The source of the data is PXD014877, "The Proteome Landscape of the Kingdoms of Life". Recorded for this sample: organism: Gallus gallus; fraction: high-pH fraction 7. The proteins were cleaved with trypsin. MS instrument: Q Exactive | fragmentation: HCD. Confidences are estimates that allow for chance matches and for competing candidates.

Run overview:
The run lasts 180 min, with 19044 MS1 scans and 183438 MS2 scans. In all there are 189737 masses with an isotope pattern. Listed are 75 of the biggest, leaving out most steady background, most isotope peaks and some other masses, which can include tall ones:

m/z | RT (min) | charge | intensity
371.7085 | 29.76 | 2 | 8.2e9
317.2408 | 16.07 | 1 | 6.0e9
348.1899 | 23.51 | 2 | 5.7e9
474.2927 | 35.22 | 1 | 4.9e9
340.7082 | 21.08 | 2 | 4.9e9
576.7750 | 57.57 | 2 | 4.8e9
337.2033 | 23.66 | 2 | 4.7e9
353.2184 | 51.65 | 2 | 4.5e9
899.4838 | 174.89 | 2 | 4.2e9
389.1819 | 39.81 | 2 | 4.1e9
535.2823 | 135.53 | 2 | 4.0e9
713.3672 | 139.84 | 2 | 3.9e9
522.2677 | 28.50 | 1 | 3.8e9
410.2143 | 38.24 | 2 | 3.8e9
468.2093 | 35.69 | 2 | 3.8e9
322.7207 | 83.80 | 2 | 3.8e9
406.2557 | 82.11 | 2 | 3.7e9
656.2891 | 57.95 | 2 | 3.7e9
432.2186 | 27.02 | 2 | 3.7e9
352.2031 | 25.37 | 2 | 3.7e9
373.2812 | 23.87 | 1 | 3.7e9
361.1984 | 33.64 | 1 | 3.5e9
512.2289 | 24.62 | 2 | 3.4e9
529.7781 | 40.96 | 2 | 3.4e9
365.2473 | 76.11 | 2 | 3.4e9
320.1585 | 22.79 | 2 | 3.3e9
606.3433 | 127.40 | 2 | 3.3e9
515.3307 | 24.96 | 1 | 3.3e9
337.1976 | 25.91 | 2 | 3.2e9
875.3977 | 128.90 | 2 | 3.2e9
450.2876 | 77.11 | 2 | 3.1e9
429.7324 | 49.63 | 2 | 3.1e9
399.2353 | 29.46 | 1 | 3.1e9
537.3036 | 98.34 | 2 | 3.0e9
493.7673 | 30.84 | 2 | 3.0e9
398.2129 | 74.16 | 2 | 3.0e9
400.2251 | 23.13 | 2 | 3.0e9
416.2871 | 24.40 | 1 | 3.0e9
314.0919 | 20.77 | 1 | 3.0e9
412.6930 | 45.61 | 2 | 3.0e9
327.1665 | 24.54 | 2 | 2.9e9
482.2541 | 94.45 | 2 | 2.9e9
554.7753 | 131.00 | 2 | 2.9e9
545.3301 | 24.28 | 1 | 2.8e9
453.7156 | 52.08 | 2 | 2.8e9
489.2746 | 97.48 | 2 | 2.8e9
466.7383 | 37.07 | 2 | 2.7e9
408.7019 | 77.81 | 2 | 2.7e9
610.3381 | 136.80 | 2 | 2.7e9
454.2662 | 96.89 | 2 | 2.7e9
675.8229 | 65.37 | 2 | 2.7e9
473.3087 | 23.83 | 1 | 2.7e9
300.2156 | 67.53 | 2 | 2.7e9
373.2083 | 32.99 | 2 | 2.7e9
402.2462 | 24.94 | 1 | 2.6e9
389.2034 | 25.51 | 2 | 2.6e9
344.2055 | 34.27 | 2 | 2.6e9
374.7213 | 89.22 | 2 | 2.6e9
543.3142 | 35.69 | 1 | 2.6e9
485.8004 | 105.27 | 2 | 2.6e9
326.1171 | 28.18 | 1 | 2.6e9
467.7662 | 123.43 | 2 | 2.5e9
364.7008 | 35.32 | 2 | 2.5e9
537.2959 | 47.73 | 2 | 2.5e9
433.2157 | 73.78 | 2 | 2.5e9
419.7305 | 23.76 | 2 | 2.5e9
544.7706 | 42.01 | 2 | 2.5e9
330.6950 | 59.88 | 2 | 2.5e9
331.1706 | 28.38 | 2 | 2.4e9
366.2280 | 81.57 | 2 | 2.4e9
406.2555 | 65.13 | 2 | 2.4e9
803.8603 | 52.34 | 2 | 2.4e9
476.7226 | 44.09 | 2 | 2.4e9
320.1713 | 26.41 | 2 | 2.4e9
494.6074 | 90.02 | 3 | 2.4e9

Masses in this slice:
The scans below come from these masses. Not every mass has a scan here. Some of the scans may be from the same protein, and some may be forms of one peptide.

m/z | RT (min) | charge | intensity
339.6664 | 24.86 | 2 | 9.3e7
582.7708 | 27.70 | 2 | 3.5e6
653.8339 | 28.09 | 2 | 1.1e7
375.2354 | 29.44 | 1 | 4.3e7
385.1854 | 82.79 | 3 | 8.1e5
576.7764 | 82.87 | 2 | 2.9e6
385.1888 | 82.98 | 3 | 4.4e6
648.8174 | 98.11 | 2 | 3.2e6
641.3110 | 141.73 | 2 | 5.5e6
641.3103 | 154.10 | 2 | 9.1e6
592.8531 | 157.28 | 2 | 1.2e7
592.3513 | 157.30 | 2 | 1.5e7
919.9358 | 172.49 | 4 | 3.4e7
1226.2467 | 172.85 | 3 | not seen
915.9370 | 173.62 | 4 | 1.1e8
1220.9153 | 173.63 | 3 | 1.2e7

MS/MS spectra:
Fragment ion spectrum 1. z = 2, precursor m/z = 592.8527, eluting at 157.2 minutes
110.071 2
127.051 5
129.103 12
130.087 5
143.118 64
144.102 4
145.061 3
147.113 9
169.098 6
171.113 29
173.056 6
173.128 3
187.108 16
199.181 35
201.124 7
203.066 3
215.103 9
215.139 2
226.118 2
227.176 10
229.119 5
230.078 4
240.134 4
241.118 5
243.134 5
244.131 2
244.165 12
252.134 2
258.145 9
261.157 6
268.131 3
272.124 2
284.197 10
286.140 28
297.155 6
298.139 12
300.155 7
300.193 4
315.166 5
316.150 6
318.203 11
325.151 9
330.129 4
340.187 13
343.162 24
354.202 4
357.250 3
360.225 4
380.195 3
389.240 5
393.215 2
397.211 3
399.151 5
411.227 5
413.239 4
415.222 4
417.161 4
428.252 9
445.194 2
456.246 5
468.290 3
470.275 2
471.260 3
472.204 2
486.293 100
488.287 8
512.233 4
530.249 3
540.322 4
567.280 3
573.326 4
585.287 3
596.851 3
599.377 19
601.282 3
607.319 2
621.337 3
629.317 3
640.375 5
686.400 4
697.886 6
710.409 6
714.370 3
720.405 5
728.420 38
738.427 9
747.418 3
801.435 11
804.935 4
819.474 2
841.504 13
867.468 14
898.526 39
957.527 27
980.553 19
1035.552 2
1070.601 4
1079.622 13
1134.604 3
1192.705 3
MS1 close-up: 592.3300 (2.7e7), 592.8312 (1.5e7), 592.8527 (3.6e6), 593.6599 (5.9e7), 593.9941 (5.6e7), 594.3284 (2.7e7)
Candidate: LLGVDLSELPK with an M+1 precursor (confidence 99%)
Annotation:
486.293	y4+
199.181	a2+
957.527	y9+
340.187	ELP internal
298.139	DLS-H2O internal
129.103	y1-H2O+
244.165	y2+
801.435	y7+
227.176	b2+
284.197	b3+
147.113	y1+
316.150	DLS internal
130.087	y1-NH3+
415.222	VDLS internal
573.326	y5+
1070.601	y10+
357.250	y3+
272.124	GVD internal
445.194	DLSE internal

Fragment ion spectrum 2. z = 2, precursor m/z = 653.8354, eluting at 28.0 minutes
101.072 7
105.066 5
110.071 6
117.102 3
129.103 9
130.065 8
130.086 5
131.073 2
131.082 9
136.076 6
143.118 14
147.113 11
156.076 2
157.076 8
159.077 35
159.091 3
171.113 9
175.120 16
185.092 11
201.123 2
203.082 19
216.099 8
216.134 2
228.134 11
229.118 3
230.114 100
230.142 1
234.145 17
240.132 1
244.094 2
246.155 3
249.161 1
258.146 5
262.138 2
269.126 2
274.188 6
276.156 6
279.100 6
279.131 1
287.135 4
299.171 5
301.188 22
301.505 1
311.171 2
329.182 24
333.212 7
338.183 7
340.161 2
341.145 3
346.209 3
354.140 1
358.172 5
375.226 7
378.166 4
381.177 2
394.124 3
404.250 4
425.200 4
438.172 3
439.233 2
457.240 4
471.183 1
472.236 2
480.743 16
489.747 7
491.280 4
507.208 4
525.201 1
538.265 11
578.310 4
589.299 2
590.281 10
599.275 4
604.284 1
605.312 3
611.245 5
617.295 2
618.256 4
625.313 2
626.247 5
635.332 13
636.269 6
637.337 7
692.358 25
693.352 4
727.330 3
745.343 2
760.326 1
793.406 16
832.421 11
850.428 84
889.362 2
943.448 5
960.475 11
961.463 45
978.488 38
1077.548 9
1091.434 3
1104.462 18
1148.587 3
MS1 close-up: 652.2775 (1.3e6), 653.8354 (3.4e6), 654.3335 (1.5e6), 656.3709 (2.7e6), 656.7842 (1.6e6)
Candidate: SAAVQGTGGSSAVSK (confidence 99%)
Annotation:
230.114	b3+
850.428	y10+
961.463	y11-NH3+
978.488	y11+
159.077	b2+
692.358	y8+
329.182	b4+
301.188	a4+
234.145	y2+
793.406	y9+
480.743	y11-H2O++
143.118	AV-CO internal
635.332	y7+
228.134	VQ internal
147.113	y1+
960.475	y11-H2O+
832.421	y10-H2O+
129.103	y1-H2O+
131.082	a2+
171.113	AV internal
1077.548	y12+
216.099	GTG internal
489.747	y11++
333.212	y3+
101.072	Imm-Q
258.146	SAV internal
299.171	AVQ internal
130.086	y1-NH3+
457.240	b5+
287.135	QGT internal
404.250	y4+
491.280	y5+
578.310	y6+
1148.587	y13+
269.126	QGT-H2O internal
439.233	b5-H2O+
311.171	b4-H2O+
216.134	y2-H2O+
240.132	SAV-H2O internal

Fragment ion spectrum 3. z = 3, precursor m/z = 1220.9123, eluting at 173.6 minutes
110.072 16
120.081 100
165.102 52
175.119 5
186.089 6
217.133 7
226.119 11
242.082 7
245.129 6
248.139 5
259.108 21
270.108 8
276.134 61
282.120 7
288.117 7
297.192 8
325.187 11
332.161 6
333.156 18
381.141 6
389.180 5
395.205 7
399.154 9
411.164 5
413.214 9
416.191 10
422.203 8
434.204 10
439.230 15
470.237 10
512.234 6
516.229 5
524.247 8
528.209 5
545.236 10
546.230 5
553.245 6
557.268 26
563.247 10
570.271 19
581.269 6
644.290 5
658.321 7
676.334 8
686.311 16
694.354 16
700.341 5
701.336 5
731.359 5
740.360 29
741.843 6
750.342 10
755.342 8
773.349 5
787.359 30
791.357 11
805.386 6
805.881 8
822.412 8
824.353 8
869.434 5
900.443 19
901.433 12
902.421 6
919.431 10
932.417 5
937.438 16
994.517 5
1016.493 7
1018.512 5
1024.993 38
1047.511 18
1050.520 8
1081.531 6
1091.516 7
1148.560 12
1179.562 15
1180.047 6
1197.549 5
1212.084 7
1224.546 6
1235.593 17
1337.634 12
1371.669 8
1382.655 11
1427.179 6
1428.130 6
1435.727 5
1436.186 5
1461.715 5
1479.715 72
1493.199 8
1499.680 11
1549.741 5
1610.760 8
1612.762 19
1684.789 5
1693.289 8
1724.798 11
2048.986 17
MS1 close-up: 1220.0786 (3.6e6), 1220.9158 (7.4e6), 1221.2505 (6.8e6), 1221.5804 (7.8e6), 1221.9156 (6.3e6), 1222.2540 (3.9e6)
Candidate: FQGTELDQGLESGHIPGAVNMPFSTFLTESGHEK (confidence 99%)
Annotation:
120.081	Imm-F
1479.715	y13+
276.134	b2+
1024.993	y19++
787.359	y7+
740.360	y13++
557.268	y5+
259.108	b2-NH3+
1612.762	b15+
570.271	PGAVNM internal
900.443	y8+
333.156	b3+
1047.511	y9+
2048.986	y19+
1235.593	y11+
686.311	y6+
110.072	Imm-H
439.230	PGAVN internal
1148.560	y10+
791.357	b7+
1724.798	y15+
1499.680	b14+
226.119	PGA internal
1382.655	y12+
325.187	PGAV internal
750.342	b14++
563.247	b5+
416.191	b4-H2O+
434.204	b4+
545.236	b5-H2O+
470.237	y4+
413.214	y3+
676.334	b6+
1610.760	y14+
1493.199	y28++
1371.669	y26++
1693.289	b32++
270.108	GTE-H2O internal
805.881	y14++
658.321	b6-H2O+
217.133	PF-CO internal
1091.516	b21++
395.205	y3-H2O+
288.117	GTE internal
282.120	SGH internal
1427.179	y27-NH3++
245.129	PF internal
1081.531	y20++
332.161	PFS internal
186.089	QG internal
1549.741	y29++
411.164	ESGH internal
248.139	a2+
773.349	b7-H2O+
731.359	y13-H2O++
1461.715	y13-H2O+
1684.789	b32-NH3++

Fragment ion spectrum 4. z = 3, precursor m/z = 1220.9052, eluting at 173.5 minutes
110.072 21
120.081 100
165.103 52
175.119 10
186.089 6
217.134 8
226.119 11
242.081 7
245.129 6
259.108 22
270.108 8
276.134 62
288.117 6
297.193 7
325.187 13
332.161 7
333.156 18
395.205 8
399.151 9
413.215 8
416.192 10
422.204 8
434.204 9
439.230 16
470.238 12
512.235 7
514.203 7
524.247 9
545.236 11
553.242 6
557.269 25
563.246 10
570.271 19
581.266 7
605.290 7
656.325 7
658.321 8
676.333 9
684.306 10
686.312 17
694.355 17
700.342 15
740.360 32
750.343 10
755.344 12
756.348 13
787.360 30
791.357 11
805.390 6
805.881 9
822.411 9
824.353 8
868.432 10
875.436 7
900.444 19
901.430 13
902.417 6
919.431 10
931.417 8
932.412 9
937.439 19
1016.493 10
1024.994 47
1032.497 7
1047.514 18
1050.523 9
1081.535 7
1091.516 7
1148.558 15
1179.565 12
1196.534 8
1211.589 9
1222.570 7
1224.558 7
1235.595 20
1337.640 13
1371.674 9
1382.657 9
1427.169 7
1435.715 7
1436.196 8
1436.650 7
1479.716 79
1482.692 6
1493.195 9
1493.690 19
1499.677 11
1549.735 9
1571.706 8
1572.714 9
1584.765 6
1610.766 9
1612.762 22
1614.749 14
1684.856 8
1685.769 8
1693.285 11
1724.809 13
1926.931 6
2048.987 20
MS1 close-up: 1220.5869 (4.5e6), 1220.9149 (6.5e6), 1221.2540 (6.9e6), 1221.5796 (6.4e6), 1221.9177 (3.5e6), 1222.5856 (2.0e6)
The same precursor as scan 3 and at about the same time. Shared peaks include scan 3's y14++, y15+, y19+, y19++, y20++, y26++, y28++ and y29++.
Candidate: FQGTELDQGLESGHIPGAVNMPFSTFLTESGHEK (confidence 90%)
Annotation:
120.081	Imm-F
1479.716	y13+
276.134	b2+
1024.994	y19++
740.360	y13++
787.360	y7+
557.269	y5+
1612.762	b15+
259.108	b2-NH3+
110.072	Imm-H
2048.987	y19+
1235.595	y11+
900.444	y8+
570.271	PGAVNM internal
1493.690	y28++ isotope
333.156	b3+
1047.514	y9+
686.312	y6+
439.230	PGAVN internal
1148.558	y10+
1724.809	y15+
325.187	PGAV internal
470.238	y4+
226.119	PGA internal
545.236	b5-H2O+
1499.677	b14+
791.357	b7+
1693.285	b32++
563.246	b5+
750.343	b14++
416.192	b4-H2O+
1610.766	y14+
1382.657	y12+
805.881	y14++
1493.195	y28++
676.333	b6+
1549.735	y29++
1371.674	y26++
434.204	b4+
413.215	y3+
658.321	b6-H2O+
270.108	GTE-H2O internal
217.134	PF-CO internal
395.205	y3-H2O+
1091.516	b21++
1081.535	y20++
1427.169	y27-NH3++
332.161	PFS internal
288.117	GTE internal
245.129	PF internal
1584.765	a15+
186.089	QG internal
Likely also present: DNFHGLAIFLDTYPNDEATER, charge 2, m/z 1219.57; its peaks: y1+ 175.119, b4+ 514.203, y5+ 605.290, b7+ 755.344, b8+ 868.432, y8+ 931.417

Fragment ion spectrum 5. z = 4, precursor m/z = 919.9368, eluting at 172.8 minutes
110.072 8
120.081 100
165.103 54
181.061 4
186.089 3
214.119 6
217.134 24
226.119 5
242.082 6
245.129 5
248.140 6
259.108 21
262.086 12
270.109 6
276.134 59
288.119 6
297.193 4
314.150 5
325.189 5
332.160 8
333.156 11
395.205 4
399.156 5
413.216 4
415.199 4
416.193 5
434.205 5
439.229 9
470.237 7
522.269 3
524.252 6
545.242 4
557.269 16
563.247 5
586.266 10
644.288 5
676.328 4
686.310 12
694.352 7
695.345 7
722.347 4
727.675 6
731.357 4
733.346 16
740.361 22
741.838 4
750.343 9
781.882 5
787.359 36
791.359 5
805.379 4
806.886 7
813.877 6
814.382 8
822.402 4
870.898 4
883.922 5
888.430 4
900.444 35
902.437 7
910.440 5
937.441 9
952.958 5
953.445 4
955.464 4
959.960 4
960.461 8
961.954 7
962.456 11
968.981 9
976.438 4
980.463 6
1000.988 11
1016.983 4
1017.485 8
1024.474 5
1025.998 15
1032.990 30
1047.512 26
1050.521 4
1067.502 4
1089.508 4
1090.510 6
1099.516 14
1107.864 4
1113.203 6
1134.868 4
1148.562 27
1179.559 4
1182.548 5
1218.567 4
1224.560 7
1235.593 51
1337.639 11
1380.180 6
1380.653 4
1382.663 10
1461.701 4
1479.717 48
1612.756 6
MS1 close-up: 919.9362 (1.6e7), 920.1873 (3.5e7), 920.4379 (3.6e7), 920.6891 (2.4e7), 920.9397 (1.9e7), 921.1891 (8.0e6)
Against scan 3, the neutral mass is about 16.00 Da heavier. The peaks in common include that scan's y7+, y8+, y9+, y10+, y11+, y12+, y13+ and y13++. Moved by the same mass, divided by the ion's charge: scan 3's b21++ to 1099.516, y14++ to 813.877, y19++ to 1032.990.
Candidate: FQGTELDQGLESGHIPGAVNM[+15.9949]PFSTFLTESGHEK (confidence 99%)
Annotation:
120.081	Imm-F
276.134	b2+
1235.593	y11+
1479.717	y13+
787.359	y7+
900.444	y8+
1032.990	y19++
1148.562	y10+
1047.512	y9+
217.134	PF-CO internal
740.361	y13++
259.108	b2-NH3+
557.269	y5+
1025.998	b20++
1099.516	b21++
262.086	NM[+15.9949] internal
686.310	y6+
333.156	b3+
1000.988	y19-CH4SO++
586.266	PGAVNM[+15.9949] internal
1382.663	y12+
750.343	b14++
968.981	b19++
439.229	PGAVN internal
332.160	PFS internal
110.072	Imm-H
1017.485	b20-NH3++
814.382	y14++ isotope
960.461	b19-NH3++
470.237	y4+
806.886	b15++
288.119	GTE internal
270.109	GTE-H2O internal
1090.510	b21-H2O++
813.877	y14++
248.140	a2+
214.119	VN internal
1612.756	b15+
1024.474	y19-NH3++
883.922	b17++
245.129	PF internal
910.440	b18-H2O++
563.247	b5+
434.205	b4+
314.150	PFS-H2O internal
416.193	b4-H2O+
325.189	PGAV internal
791.359	b7+
226.119	PGA internal
781.882	y14-CH4SO++
413.216	y3+
1016.983	b20-H2O++
1461.701	y13-H2O+
870.898	y15++
976.438	b9+
731.357	y13-H2O++
1218.567	b11+
676.328	b6+
545.242	b5-H2O+
395.205	y3-H2O+
186.089	QG internal

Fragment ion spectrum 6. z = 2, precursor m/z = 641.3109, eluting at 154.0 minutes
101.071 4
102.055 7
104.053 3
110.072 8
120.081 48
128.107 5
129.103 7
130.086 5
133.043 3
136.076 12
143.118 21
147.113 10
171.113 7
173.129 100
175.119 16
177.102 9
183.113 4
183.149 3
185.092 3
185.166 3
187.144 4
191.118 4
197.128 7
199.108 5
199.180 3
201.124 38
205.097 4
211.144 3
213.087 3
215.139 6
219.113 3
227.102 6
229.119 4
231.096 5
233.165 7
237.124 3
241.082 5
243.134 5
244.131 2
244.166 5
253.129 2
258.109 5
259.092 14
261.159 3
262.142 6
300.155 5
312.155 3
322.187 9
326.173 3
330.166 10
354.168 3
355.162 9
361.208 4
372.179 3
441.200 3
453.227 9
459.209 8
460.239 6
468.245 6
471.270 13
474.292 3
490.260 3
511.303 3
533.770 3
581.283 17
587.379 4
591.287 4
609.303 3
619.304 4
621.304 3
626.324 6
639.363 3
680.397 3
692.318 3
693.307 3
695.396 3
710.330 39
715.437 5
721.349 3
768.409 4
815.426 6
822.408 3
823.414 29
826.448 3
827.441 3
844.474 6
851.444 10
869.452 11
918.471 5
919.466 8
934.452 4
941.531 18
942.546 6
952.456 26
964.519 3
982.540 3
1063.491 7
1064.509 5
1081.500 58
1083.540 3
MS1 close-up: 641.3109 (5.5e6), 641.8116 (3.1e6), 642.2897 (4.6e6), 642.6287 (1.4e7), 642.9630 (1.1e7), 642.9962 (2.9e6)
Candidate: SIEEIQ[+0.9840]QMFR (confidence 98%)
Annotation:
173.129	a2+
1081.500	y8+
120.081	Imm-F
710.330	y5+
201.124	b2+
823.414	y6+
952.456	y7+
581.283	y4+
175.119	y1+
259.092	EE internal
330.166	b3+
322.187	y2+
453.227	y3+
459.209	b4+
1063.491	y8-H2O+
102.055	Imm-E
215.139	IE-CO internal
231.096	EE-CO internal
243.134	IE internal
258.109	Q[+0.9840]Q internal
241.082	EE-H2O internal
183.113	b2-H2O+
101.071	Imm-Q
934.452	y7-H2O+
312.155	b3-H2O+
354.168	IEE-H2O internal
372.179	IEE internal
693.307	y5-NH3+
441.200	b4-H2O+
104.053	Imm-M

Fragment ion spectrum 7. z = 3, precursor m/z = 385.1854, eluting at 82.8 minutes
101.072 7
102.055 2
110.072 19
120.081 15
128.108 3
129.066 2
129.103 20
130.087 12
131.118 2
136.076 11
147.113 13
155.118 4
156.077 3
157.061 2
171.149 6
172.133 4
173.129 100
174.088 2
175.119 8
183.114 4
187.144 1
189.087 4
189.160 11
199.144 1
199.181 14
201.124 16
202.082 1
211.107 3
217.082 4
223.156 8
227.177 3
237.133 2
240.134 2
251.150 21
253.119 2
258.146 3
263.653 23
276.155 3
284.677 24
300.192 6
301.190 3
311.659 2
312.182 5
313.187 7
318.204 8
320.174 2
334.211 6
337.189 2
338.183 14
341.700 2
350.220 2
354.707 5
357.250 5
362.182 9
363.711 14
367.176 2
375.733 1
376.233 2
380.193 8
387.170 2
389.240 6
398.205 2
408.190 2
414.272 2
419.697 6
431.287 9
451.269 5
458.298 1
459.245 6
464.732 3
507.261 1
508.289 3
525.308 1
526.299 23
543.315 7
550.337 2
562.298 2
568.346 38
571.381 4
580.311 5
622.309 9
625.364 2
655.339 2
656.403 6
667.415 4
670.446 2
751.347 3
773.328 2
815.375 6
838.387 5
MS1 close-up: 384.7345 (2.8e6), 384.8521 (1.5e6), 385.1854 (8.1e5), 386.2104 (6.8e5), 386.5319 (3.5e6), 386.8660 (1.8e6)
Candidate: NSLSEYFHR with an M+1 precursor (confidence 90%)
Annotation:
110.072	Imm-H
120.081	Imm-F
136.076	Imm-Y
622.309	y4+
175.119	y1+
459.245	y3+
419.697	y6++
838.387	y6+
312.182	y2+
751.347	y5+
367.176	y5-H2O++
174.088	a2+
311.659	y4++
102.055	Imm-E
202.082	b2+

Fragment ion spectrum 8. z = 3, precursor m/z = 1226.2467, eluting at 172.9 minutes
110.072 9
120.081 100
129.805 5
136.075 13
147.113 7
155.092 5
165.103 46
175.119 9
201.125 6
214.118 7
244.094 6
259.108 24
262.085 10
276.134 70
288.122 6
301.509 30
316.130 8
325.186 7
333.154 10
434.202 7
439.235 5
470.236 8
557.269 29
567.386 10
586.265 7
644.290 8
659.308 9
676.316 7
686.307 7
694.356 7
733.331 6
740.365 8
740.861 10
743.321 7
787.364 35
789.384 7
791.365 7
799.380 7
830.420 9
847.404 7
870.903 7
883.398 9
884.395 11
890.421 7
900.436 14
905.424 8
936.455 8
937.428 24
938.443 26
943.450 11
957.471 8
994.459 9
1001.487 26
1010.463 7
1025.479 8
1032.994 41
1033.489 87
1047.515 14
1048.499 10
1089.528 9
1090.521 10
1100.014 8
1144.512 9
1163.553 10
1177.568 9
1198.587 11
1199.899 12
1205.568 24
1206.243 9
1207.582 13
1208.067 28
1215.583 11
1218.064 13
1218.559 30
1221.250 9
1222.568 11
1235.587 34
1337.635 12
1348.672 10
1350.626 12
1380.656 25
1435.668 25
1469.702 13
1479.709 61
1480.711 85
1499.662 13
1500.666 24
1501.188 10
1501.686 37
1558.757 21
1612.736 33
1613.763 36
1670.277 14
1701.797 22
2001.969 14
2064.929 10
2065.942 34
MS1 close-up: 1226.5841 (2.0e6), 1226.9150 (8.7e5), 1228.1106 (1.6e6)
The same neutral mass as scan 5, at another charge and at about the same time. Shared peaks include that scan's y7+, y8+, y9+, y11+, y13+, y13++, y15++ and y19++.
Candidate: FQGTELDQGLESGHIPGAVNM[+15.9949]PFSTFLTESGHEK (confidence 99%)
Annotation:
120.081	Imm-F
1033.489	y19++ isotope
1480.711	y13+ isotope
276.134	b2+
1479.709	y13+
1032.994	y19++
1613.763	y30-NH3++
787.364	y7+
1235.587	y11+
1612.736	b15+
1218.559	b11+
557.269	y5+
1380.656	b26-NH3++
259.108	b2-NH3+
900.436	y8+
1047.515	y9+
1499.662	b14+
333.154	b3+
740.861	y13++ isotope
262.085	NM[+15.9949] internal
2064.929	y19+
1090.521	b21-H2O++
1501.188	y28++
1177.568	y22-H2O++
659.308	b6-NH3+
1089.528	b10+
110.072	Imm-H
740.365	y13++
316.130	b3-NH3+
470.236	y4+
434.202	b4+
870.903	y15++
147.113	y1+
791.365	b7+
325.186	PGAV internal
686.307	y6+
586.265	PGAVNM[+15.9949] internal
214.118	VN internal
244.094	DQ internal

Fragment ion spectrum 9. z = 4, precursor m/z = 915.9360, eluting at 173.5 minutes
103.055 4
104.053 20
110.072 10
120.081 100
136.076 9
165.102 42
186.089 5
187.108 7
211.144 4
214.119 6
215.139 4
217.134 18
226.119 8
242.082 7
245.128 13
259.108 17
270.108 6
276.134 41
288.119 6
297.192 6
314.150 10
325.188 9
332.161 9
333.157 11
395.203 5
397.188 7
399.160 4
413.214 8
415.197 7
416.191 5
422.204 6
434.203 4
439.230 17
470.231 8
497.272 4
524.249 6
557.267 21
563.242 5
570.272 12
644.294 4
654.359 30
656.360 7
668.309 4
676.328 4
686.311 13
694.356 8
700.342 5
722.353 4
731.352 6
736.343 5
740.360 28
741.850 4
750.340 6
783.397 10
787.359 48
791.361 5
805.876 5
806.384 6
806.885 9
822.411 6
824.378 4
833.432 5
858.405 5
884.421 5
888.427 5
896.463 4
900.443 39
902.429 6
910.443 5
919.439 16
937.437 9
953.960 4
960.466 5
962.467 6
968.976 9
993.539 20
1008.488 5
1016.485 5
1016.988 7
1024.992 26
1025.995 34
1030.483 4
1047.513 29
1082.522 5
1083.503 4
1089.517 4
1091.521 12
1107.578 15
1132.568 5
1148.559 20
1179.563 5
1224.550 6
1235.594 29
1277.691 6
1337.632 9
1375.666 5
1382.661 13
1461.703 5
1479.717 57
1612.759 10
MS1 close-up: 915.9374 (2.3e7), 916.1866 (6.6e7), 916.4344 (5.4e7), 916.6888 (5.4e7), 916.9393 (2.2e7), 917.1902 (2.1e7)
The same neutral mass as scan 3, at another charge and at about the same time. The peaks in common include that scan's y9+, y10+, y11+, y12+, y13+, y13++, y14++ and y19++.
Candidate: FQGTELDQGLESGHIPGAVNMPFSTFLTESGHEK (confidence 99%)
Annotation:
120.081	Imm-F
1479.717	y13+
787.359	y7+
276.134	b2+
900.443	y8+
1025.995	b20++
1047.513	y9+
1235.594	y11+
740.360	y13++
1024.992	y19++
557.267	y5+
1148.559	y10+
104.053	Imm-M
217.134	PF-CO internal
439.230	PGAVN internal
259.108	b2-NH3+
919.439	b18++
245.128	PF internal
1382.661	y12+
686.311	y6+
1091.521	b21++
570.272	PGAVNM internal
333.157	b3+
1612.759	b15+
314.150	PFS-H2O internal
110.072	Imm-H
332.161	PFS internal
968.976	b19++
325.188	PGAV internal
806.885	b15++
470.231	y4+
226.119	PGA internal
413.214	y3+
1016.988	b20-H2O++
750.340	b14++
731.352	y13-H2O++
288.119	GTE internal
214.119	VN internal
806.384	y14++ isotope
270.108	GTE-H2O internal
1016.485	y19-NH3++
1082.522	b21-H2O++
395.203	y3-H2O+
960.466	b19-NH3++
563.242	b5+
416.191	b4-H2O+
1461.703	y13-H2O+
791.361	b7+
805.876	y14++
186.089	QG internal
910.443	b18-H2O++
215.139	LT internal
1089.517	b10+
211.144	IP internal
434.203	b4+
1030.483	y9-NH3+
676.328	b6+
Likely also present: YTITLETGEGLYQGINPLEPSPTPR, charge 3, m/z 916.14; its peaks: y6+ 654.359, y7+ 783.397, y9+ 993.539, b9+ 1008.488, y10+ 1107.578, y12+ 1277.691

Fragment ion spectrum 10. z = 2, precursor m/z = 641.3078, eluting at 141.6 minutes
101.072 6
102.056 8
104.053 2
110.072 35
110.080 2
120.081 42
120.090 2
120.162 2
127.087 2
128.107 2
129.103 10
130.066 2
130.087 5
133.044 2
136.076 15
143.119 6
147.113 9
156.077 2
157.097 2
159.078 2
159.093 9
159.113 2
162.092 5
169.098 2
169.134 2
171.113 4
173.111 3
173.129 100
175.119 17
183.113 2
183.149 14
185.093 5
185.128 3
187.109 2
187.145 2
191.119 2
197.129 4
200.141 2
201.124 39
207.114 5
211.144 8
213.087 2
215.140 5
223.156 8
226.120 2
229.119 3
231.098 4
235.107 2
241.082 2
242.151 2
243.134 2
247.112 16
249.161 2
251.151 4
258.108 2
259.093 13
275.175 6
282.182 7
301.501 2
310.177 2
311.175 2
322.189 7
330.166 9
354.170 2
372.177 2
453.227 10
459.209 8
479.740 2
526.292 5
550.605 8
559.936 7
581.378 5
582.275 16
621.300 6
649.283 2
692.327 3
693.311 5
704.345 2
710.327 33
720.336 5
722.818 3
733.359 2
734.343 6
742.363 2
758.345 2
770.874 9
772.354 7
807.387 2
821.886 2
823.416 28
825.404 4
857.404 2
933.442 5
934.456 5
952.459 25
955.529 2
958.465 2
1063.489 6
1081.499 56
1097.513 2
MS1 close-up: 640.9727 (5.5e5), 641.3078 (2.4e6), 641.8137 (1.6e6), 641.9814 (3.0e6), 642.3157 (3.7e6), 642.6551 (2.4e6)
The same precursor as scan 6, but 12 min earlier. A modification may sit on another residue here, which would move the fragments between the two sites. Shared peaks include that scan's b4+, y1+, y2+, y3+, y5+, y6+, y7+ and y8+.
Candidate: SIEEIQQ[+0.9840]MFR (confidence 98%)
Annotation:
173.129	a2+
1081.499	y8+
120.081	Imm-F
201.124	b2+
710.327	y5+
823.416	y6+
952.459	y7+
175.119	y1+
582.275	y4+
259.093	EE internal
453.227	y3+
330.166	b3+
102.056	Imm-E
459.209	b4+
322.189	y2+
1063.489	y8-H2O+
101.072	Imm-Q
934.456	y7-H2O+
693.311	y5-NH3+
215.140	IE-CO internal
231.098	EE-CO internal
104.053	Imm-M
241.082	EE-H2O internal
372.177	IEE internal
183.113	b2-H2O+
243.134	IE internal
258.108	QQ[+0.9840] internal
242.151	IQ internal

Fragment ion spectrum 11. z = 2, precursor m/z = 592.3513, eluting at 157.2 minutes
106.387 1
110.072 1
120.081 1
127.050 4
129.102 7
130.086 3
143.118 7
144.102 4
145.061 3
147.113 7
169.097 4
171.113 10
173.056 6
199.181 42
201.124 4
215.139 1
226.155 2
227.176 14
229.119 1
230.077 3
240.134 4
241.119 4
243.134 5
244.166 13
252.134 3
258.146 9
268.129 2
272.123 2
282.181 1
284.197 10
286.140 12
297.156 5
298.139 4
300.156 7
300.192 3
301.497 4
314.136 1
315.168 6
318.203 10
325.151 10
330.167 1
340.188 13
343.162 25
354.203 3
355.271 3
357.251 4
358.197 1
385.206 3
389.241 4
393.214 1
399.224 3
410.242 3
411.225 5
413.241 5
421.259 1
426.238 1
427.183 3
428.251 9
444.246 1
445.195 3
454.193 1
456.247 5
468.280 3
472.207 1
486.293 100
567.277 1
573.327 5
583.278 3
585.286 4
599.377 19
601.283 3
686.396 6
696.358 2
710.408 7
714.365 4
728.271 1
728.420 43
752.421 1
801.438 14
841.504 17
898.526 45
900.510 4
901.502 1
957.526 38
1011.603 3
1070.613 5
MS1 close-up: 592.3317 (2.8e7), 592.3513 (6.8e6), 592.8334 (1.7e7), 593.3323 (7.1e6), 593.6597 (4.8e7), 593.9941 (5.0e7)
Candidate: LLGVDLSELPK (confidence 99%)
Annotation:
486.293	y4+
199.181	a2+
957.526	y9+
227.176	b2+
801.438	y7+
340.188	ELP internal
244.166	y2+
284.197	b3+
171.113	LG internal
147.113	y1+
143.118	LG-CO internal
129.102	y1-H2O+
243.134	EL internal
573.327	y5+
1070.613	y10+
900.510	y8+
201.124	LS internal
357.251	y3+
130.086	y1-NH3+
468.280	y4-H2O+
445.195	DLSE internal
385.206	LGVD internal
226.155	y2-H2O+
272.123	GVD internal
229.119	DL internal
330.167	LSE internal
215.139	EL-CO internal

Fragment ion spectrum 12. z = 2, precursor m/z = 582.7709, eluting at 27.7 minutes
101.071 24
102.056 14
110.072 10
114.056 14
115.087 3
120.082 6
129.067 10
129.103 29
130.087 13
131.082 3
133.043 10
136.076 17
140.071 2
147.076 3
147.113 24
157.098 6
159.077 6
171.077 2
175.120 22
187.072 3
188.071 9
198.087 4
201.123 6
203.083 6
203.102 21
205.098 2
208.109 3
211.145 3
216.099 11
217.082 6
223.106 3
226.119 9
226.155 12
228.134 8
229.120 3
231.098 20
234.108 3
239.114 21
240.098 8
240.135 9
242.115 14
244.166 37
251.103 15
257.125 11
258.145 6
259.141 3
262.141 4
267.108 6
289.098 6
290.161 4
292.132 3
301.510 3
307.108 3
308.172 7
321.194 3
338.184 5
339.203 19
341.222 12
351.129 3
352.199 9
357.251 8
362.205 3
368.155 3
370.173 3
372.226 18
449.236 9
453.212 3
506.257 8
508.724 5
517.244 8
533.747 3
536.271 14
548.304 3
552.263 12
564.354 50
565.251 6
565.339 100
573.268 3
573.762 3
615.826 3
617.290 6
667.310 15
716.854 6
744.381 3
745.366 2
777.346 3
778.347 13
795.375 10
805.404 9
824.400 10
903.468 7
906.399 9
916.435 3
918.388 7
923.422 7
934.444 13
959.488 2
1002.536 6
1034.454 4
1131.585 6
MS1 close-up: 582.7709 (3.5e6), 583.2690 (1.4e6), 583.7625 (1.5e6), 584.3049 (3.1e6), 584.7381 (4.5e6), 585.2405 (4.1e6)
Candidate: [+42.0106]-AQQQMSSSQK (confidence 99%)
Annotation:
129.103	y1-H2O+
101.071	Imm-Q
147.113	y1+
667.310	y6+
536.271	y5+
114.056	b1+
242.115	b2+
778.347	y7-NH3+
130.087	y1-NH3+
795.375	y7+
449.236	y4+
906.399	y8-NH3+
517.244	y9-H2O++
923.422	y8+
258.145	y2-NH3+
1034.454	y9-NH3+
370.173	b3+
362.205	y3+
573.762	prec-H2O++
453.212	y8-H2O++

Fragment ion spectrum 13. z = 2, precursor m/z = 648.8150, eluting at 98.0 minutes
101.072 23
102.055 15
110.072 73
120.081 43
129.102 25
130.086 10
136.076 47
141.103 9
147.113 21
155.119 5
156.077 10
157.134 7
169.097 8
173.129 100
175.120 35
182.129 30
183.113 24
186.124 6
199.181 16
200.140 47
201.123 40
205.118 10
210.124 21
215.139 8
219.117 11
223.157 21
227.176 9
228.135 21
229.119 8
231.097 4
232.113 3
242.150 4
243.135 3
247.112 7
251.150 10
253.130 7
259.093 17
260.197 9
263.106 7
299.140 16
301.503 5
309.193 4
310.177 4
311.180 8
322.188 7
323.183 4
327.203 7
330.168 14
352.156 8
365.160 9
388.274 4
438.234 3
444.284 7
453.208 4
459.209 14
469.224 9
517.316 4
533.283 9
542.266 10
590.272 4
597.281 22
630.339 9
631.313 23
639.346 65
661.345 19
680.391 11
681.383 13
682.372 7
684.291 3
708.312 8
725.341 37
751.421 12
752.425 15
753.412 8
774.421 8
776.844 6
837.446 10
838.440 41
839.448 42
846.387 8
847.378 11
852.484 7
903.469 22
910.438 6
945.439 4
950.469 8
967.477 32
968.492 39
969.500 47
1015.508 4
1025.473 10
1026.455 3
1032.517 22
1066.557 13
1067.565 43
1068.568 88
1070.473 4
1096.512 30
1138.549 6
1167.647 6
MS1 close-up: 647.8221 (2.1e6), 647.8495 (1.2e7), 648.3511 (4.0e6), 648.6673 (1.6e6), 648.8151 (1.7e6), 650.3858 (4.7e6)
Relative to scan 6, the neutral mass is about 15.01 Da heavier. Recurring here: that scan's b2+, b3+, b4+, y1+ and y2+. Moved by the same mass: scan 6's y5+ to 725.341, y7+ to 967.477, y8+ to 1096.512.
Candidate: SIEEIQQM[+15.9949]FR (confidence 99%)
Annotation:
173.129	a2+
120.081	Imm-F
201.123	b2+
725.341	y5+
175.120	y1+
967.477	y7+
1096.512	y8+
183.113	b2-H2O+
101.072	Imm-Q
1032.517	y8-CH4SO+
903.469	y7-CH4SO+
597.281	y4+
661.345	y5-CH4SO+
102.055	Imm-E
330.168	b3+
459.209	b4+
469.224	y3+
533.283	y4-CH4SO+
708.312	y5-NH3+
322.188	y2+

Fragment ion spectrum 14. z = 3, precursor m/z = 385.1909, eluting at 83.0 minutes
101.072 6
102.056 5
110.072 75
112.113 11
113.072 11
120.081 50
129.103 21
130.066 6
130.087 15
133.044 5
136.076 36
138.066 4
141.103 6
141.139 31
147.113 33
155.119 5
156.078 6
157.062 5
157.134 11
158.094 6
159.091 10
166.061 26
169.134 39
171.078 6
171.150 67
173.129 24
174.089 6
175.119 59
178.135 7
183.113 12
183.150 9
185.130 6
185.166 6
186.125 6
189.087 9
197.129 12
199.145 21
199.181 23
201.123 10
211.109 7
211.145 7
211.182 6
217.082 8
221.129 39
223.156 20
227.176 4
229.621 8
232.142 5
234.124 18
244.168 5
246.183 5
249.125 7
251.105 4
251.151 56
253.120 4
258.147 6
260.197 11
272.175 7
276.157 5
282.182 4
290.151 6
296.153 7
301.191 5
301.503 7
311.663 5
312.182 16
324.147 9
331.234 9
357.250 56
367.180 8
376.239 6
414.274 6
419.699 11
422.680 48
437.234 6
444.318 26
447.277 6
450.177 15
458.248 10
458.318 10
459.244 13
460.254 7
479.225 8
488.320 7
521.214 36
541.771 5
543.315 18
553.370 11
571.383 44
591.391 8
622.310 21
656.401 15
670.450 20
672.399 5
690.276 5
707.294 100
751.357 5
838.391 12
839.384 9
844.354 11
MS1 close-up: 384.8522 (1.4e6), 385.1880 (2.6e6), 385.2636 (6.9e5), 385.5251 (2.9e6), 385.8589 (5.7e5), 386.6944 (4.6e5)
Candidate: NSLSEYFHR with an M+1 precursor (confidence 70%); else something else (confidence 30%)
Annotation:
110.072	Imm-H
175.119	y1+
120.081	Imm-F
136.076	Imm-Y
622.310	y4+
312.182	y2+
459.244	y3+
838.391	y6+
419.699	y6++
367.180	y5-H2O++
174.089	a2+
158.094	y1-NH3+
311.663	y4++
751.357	y5+
102.056	Imm-E

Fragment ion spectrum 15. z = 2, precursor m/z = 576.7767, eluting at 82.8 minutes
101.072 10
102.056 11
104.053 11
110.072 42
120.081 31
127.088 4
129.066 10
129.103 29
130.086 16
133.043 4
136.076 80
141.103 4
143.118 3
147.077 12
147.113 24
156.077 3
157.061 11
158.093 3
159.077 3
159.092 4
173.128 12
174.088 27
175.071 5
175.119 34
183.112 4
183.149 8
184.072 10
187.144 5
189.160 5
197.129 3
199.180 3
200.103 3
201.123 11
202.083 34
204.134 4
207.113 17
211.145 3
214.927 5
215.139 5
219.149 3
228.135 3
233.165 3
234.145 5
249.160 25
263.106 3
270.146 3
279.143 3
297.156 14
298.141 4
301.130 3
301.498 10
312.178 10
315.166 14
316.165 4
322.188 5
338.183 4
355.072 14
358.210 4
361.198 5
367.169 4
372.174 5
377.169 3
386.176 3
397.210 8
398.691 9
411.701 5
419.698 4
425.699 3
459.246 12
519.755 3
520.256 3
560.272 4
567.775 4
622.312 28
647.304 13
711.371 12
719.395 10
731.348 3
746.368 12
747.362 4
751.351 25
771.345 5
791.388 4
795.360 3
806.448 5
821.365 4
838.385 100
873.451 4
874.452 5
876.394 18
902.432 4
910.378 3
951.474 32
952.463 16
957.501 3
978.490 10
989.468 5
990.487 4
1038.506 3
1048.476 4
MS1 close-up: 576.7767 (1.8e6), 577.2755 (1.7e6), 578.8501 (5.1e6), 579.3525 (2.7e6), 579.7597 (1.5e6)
Candidate: NSLSEYFHR (confidence 99%)
Annotation:
838.385	y6+
136.076	Imm-Y
110.072	Imm-H
175.119	y1+
202.083	b2+
951.474	y7+
120.081	Imm-F
622.312	y4+
174.088	a2+
751.351	y5+
315.166	b3+
297.156	b3-H2O+
173.128	SL-CO internal
459.246	y3+
102.056	Imm-E
201.123	SL internal
184.072	b2-H2O+
312.178	y2+
298.141	b3-NH3+
419.698	y6++
821.365	y6-NH3+
183.112	SL-H2O internal
567.775	prec-H2O++
367.169	y5-H2O++
158.093	y1-NH3+
520.256	y8++ isotope
1038.506	y8+
519.755	y8++

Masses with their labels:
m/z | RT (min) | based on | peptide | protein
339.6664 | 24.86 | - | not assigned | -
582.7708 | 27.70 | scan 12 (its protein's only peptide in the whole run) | [+42.0106]-AQQQMSSSQK | E2 ubiquitin-conjugating enzyme (Q5ZHR6) (rests on one peptide)
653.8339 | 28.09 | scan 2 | SAAVQGTGGSSAVSK | LCMT2
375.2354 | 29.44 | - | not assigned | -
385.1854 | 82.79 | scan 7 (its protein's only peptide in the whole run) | NSLSEYFHR with an M+1 precursor | TMC5 (rests on one peptide)
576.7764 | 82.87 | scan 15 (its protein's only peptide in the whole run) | NSLSEYFHR | TMC5 (rests on one peptide)
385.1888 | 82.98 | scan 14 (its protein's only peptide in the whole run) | NSLSEYFHR with an M+1 precursor (uncertain) | TMC5, if the peptide is right (rests on one peptide)
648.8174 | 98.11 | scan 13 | SIEEIQQM[+15.9949]FR | TST
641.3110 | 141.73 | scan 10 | SIEEIQQ[+0.9840]MFR | TST
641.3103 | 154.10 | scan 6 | SIEEIQ[+0.9840]QMFR | TST
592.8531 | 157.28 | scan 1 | LLGVDLSELPK with an M+1 precursor | LCMT2
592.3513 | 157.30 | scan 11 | LLGVDLSELPK | LCMT2
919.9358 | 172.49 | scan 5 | FQGTELDQGLESGHIPGAVNM[+15.9949]PFSTFLTESGHEK | TST
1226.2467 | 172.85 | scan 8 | FQGTELDQGLESGHIPGAVNM[+15.9949]PFSTFLTESGHEK | TST
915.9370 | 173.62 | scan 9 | FQGTELDQGLESGHIPGAVNMPFSTFLTESGHEK | TST
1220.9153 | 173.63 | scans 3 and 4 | FQGTELDQGLESGHIPGAVNMPFSTFLTESGHEK | TST

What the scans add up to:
- Scans 1, 2 and 11: 2 peptides of tRNA wybutosine-synthesizing protein 4 (LCMT2, A0A8V0X6L3). These scans cover residues 11-25 and 155-165 of its 711 residues.
- Scans 3, 4, 5, 6, 8, 9, 10 and 13: 2 peptides of Thiosulfate sulfurtransferase (TST, F1NDP5). These scans cover residues 188-231 of its 294 residues.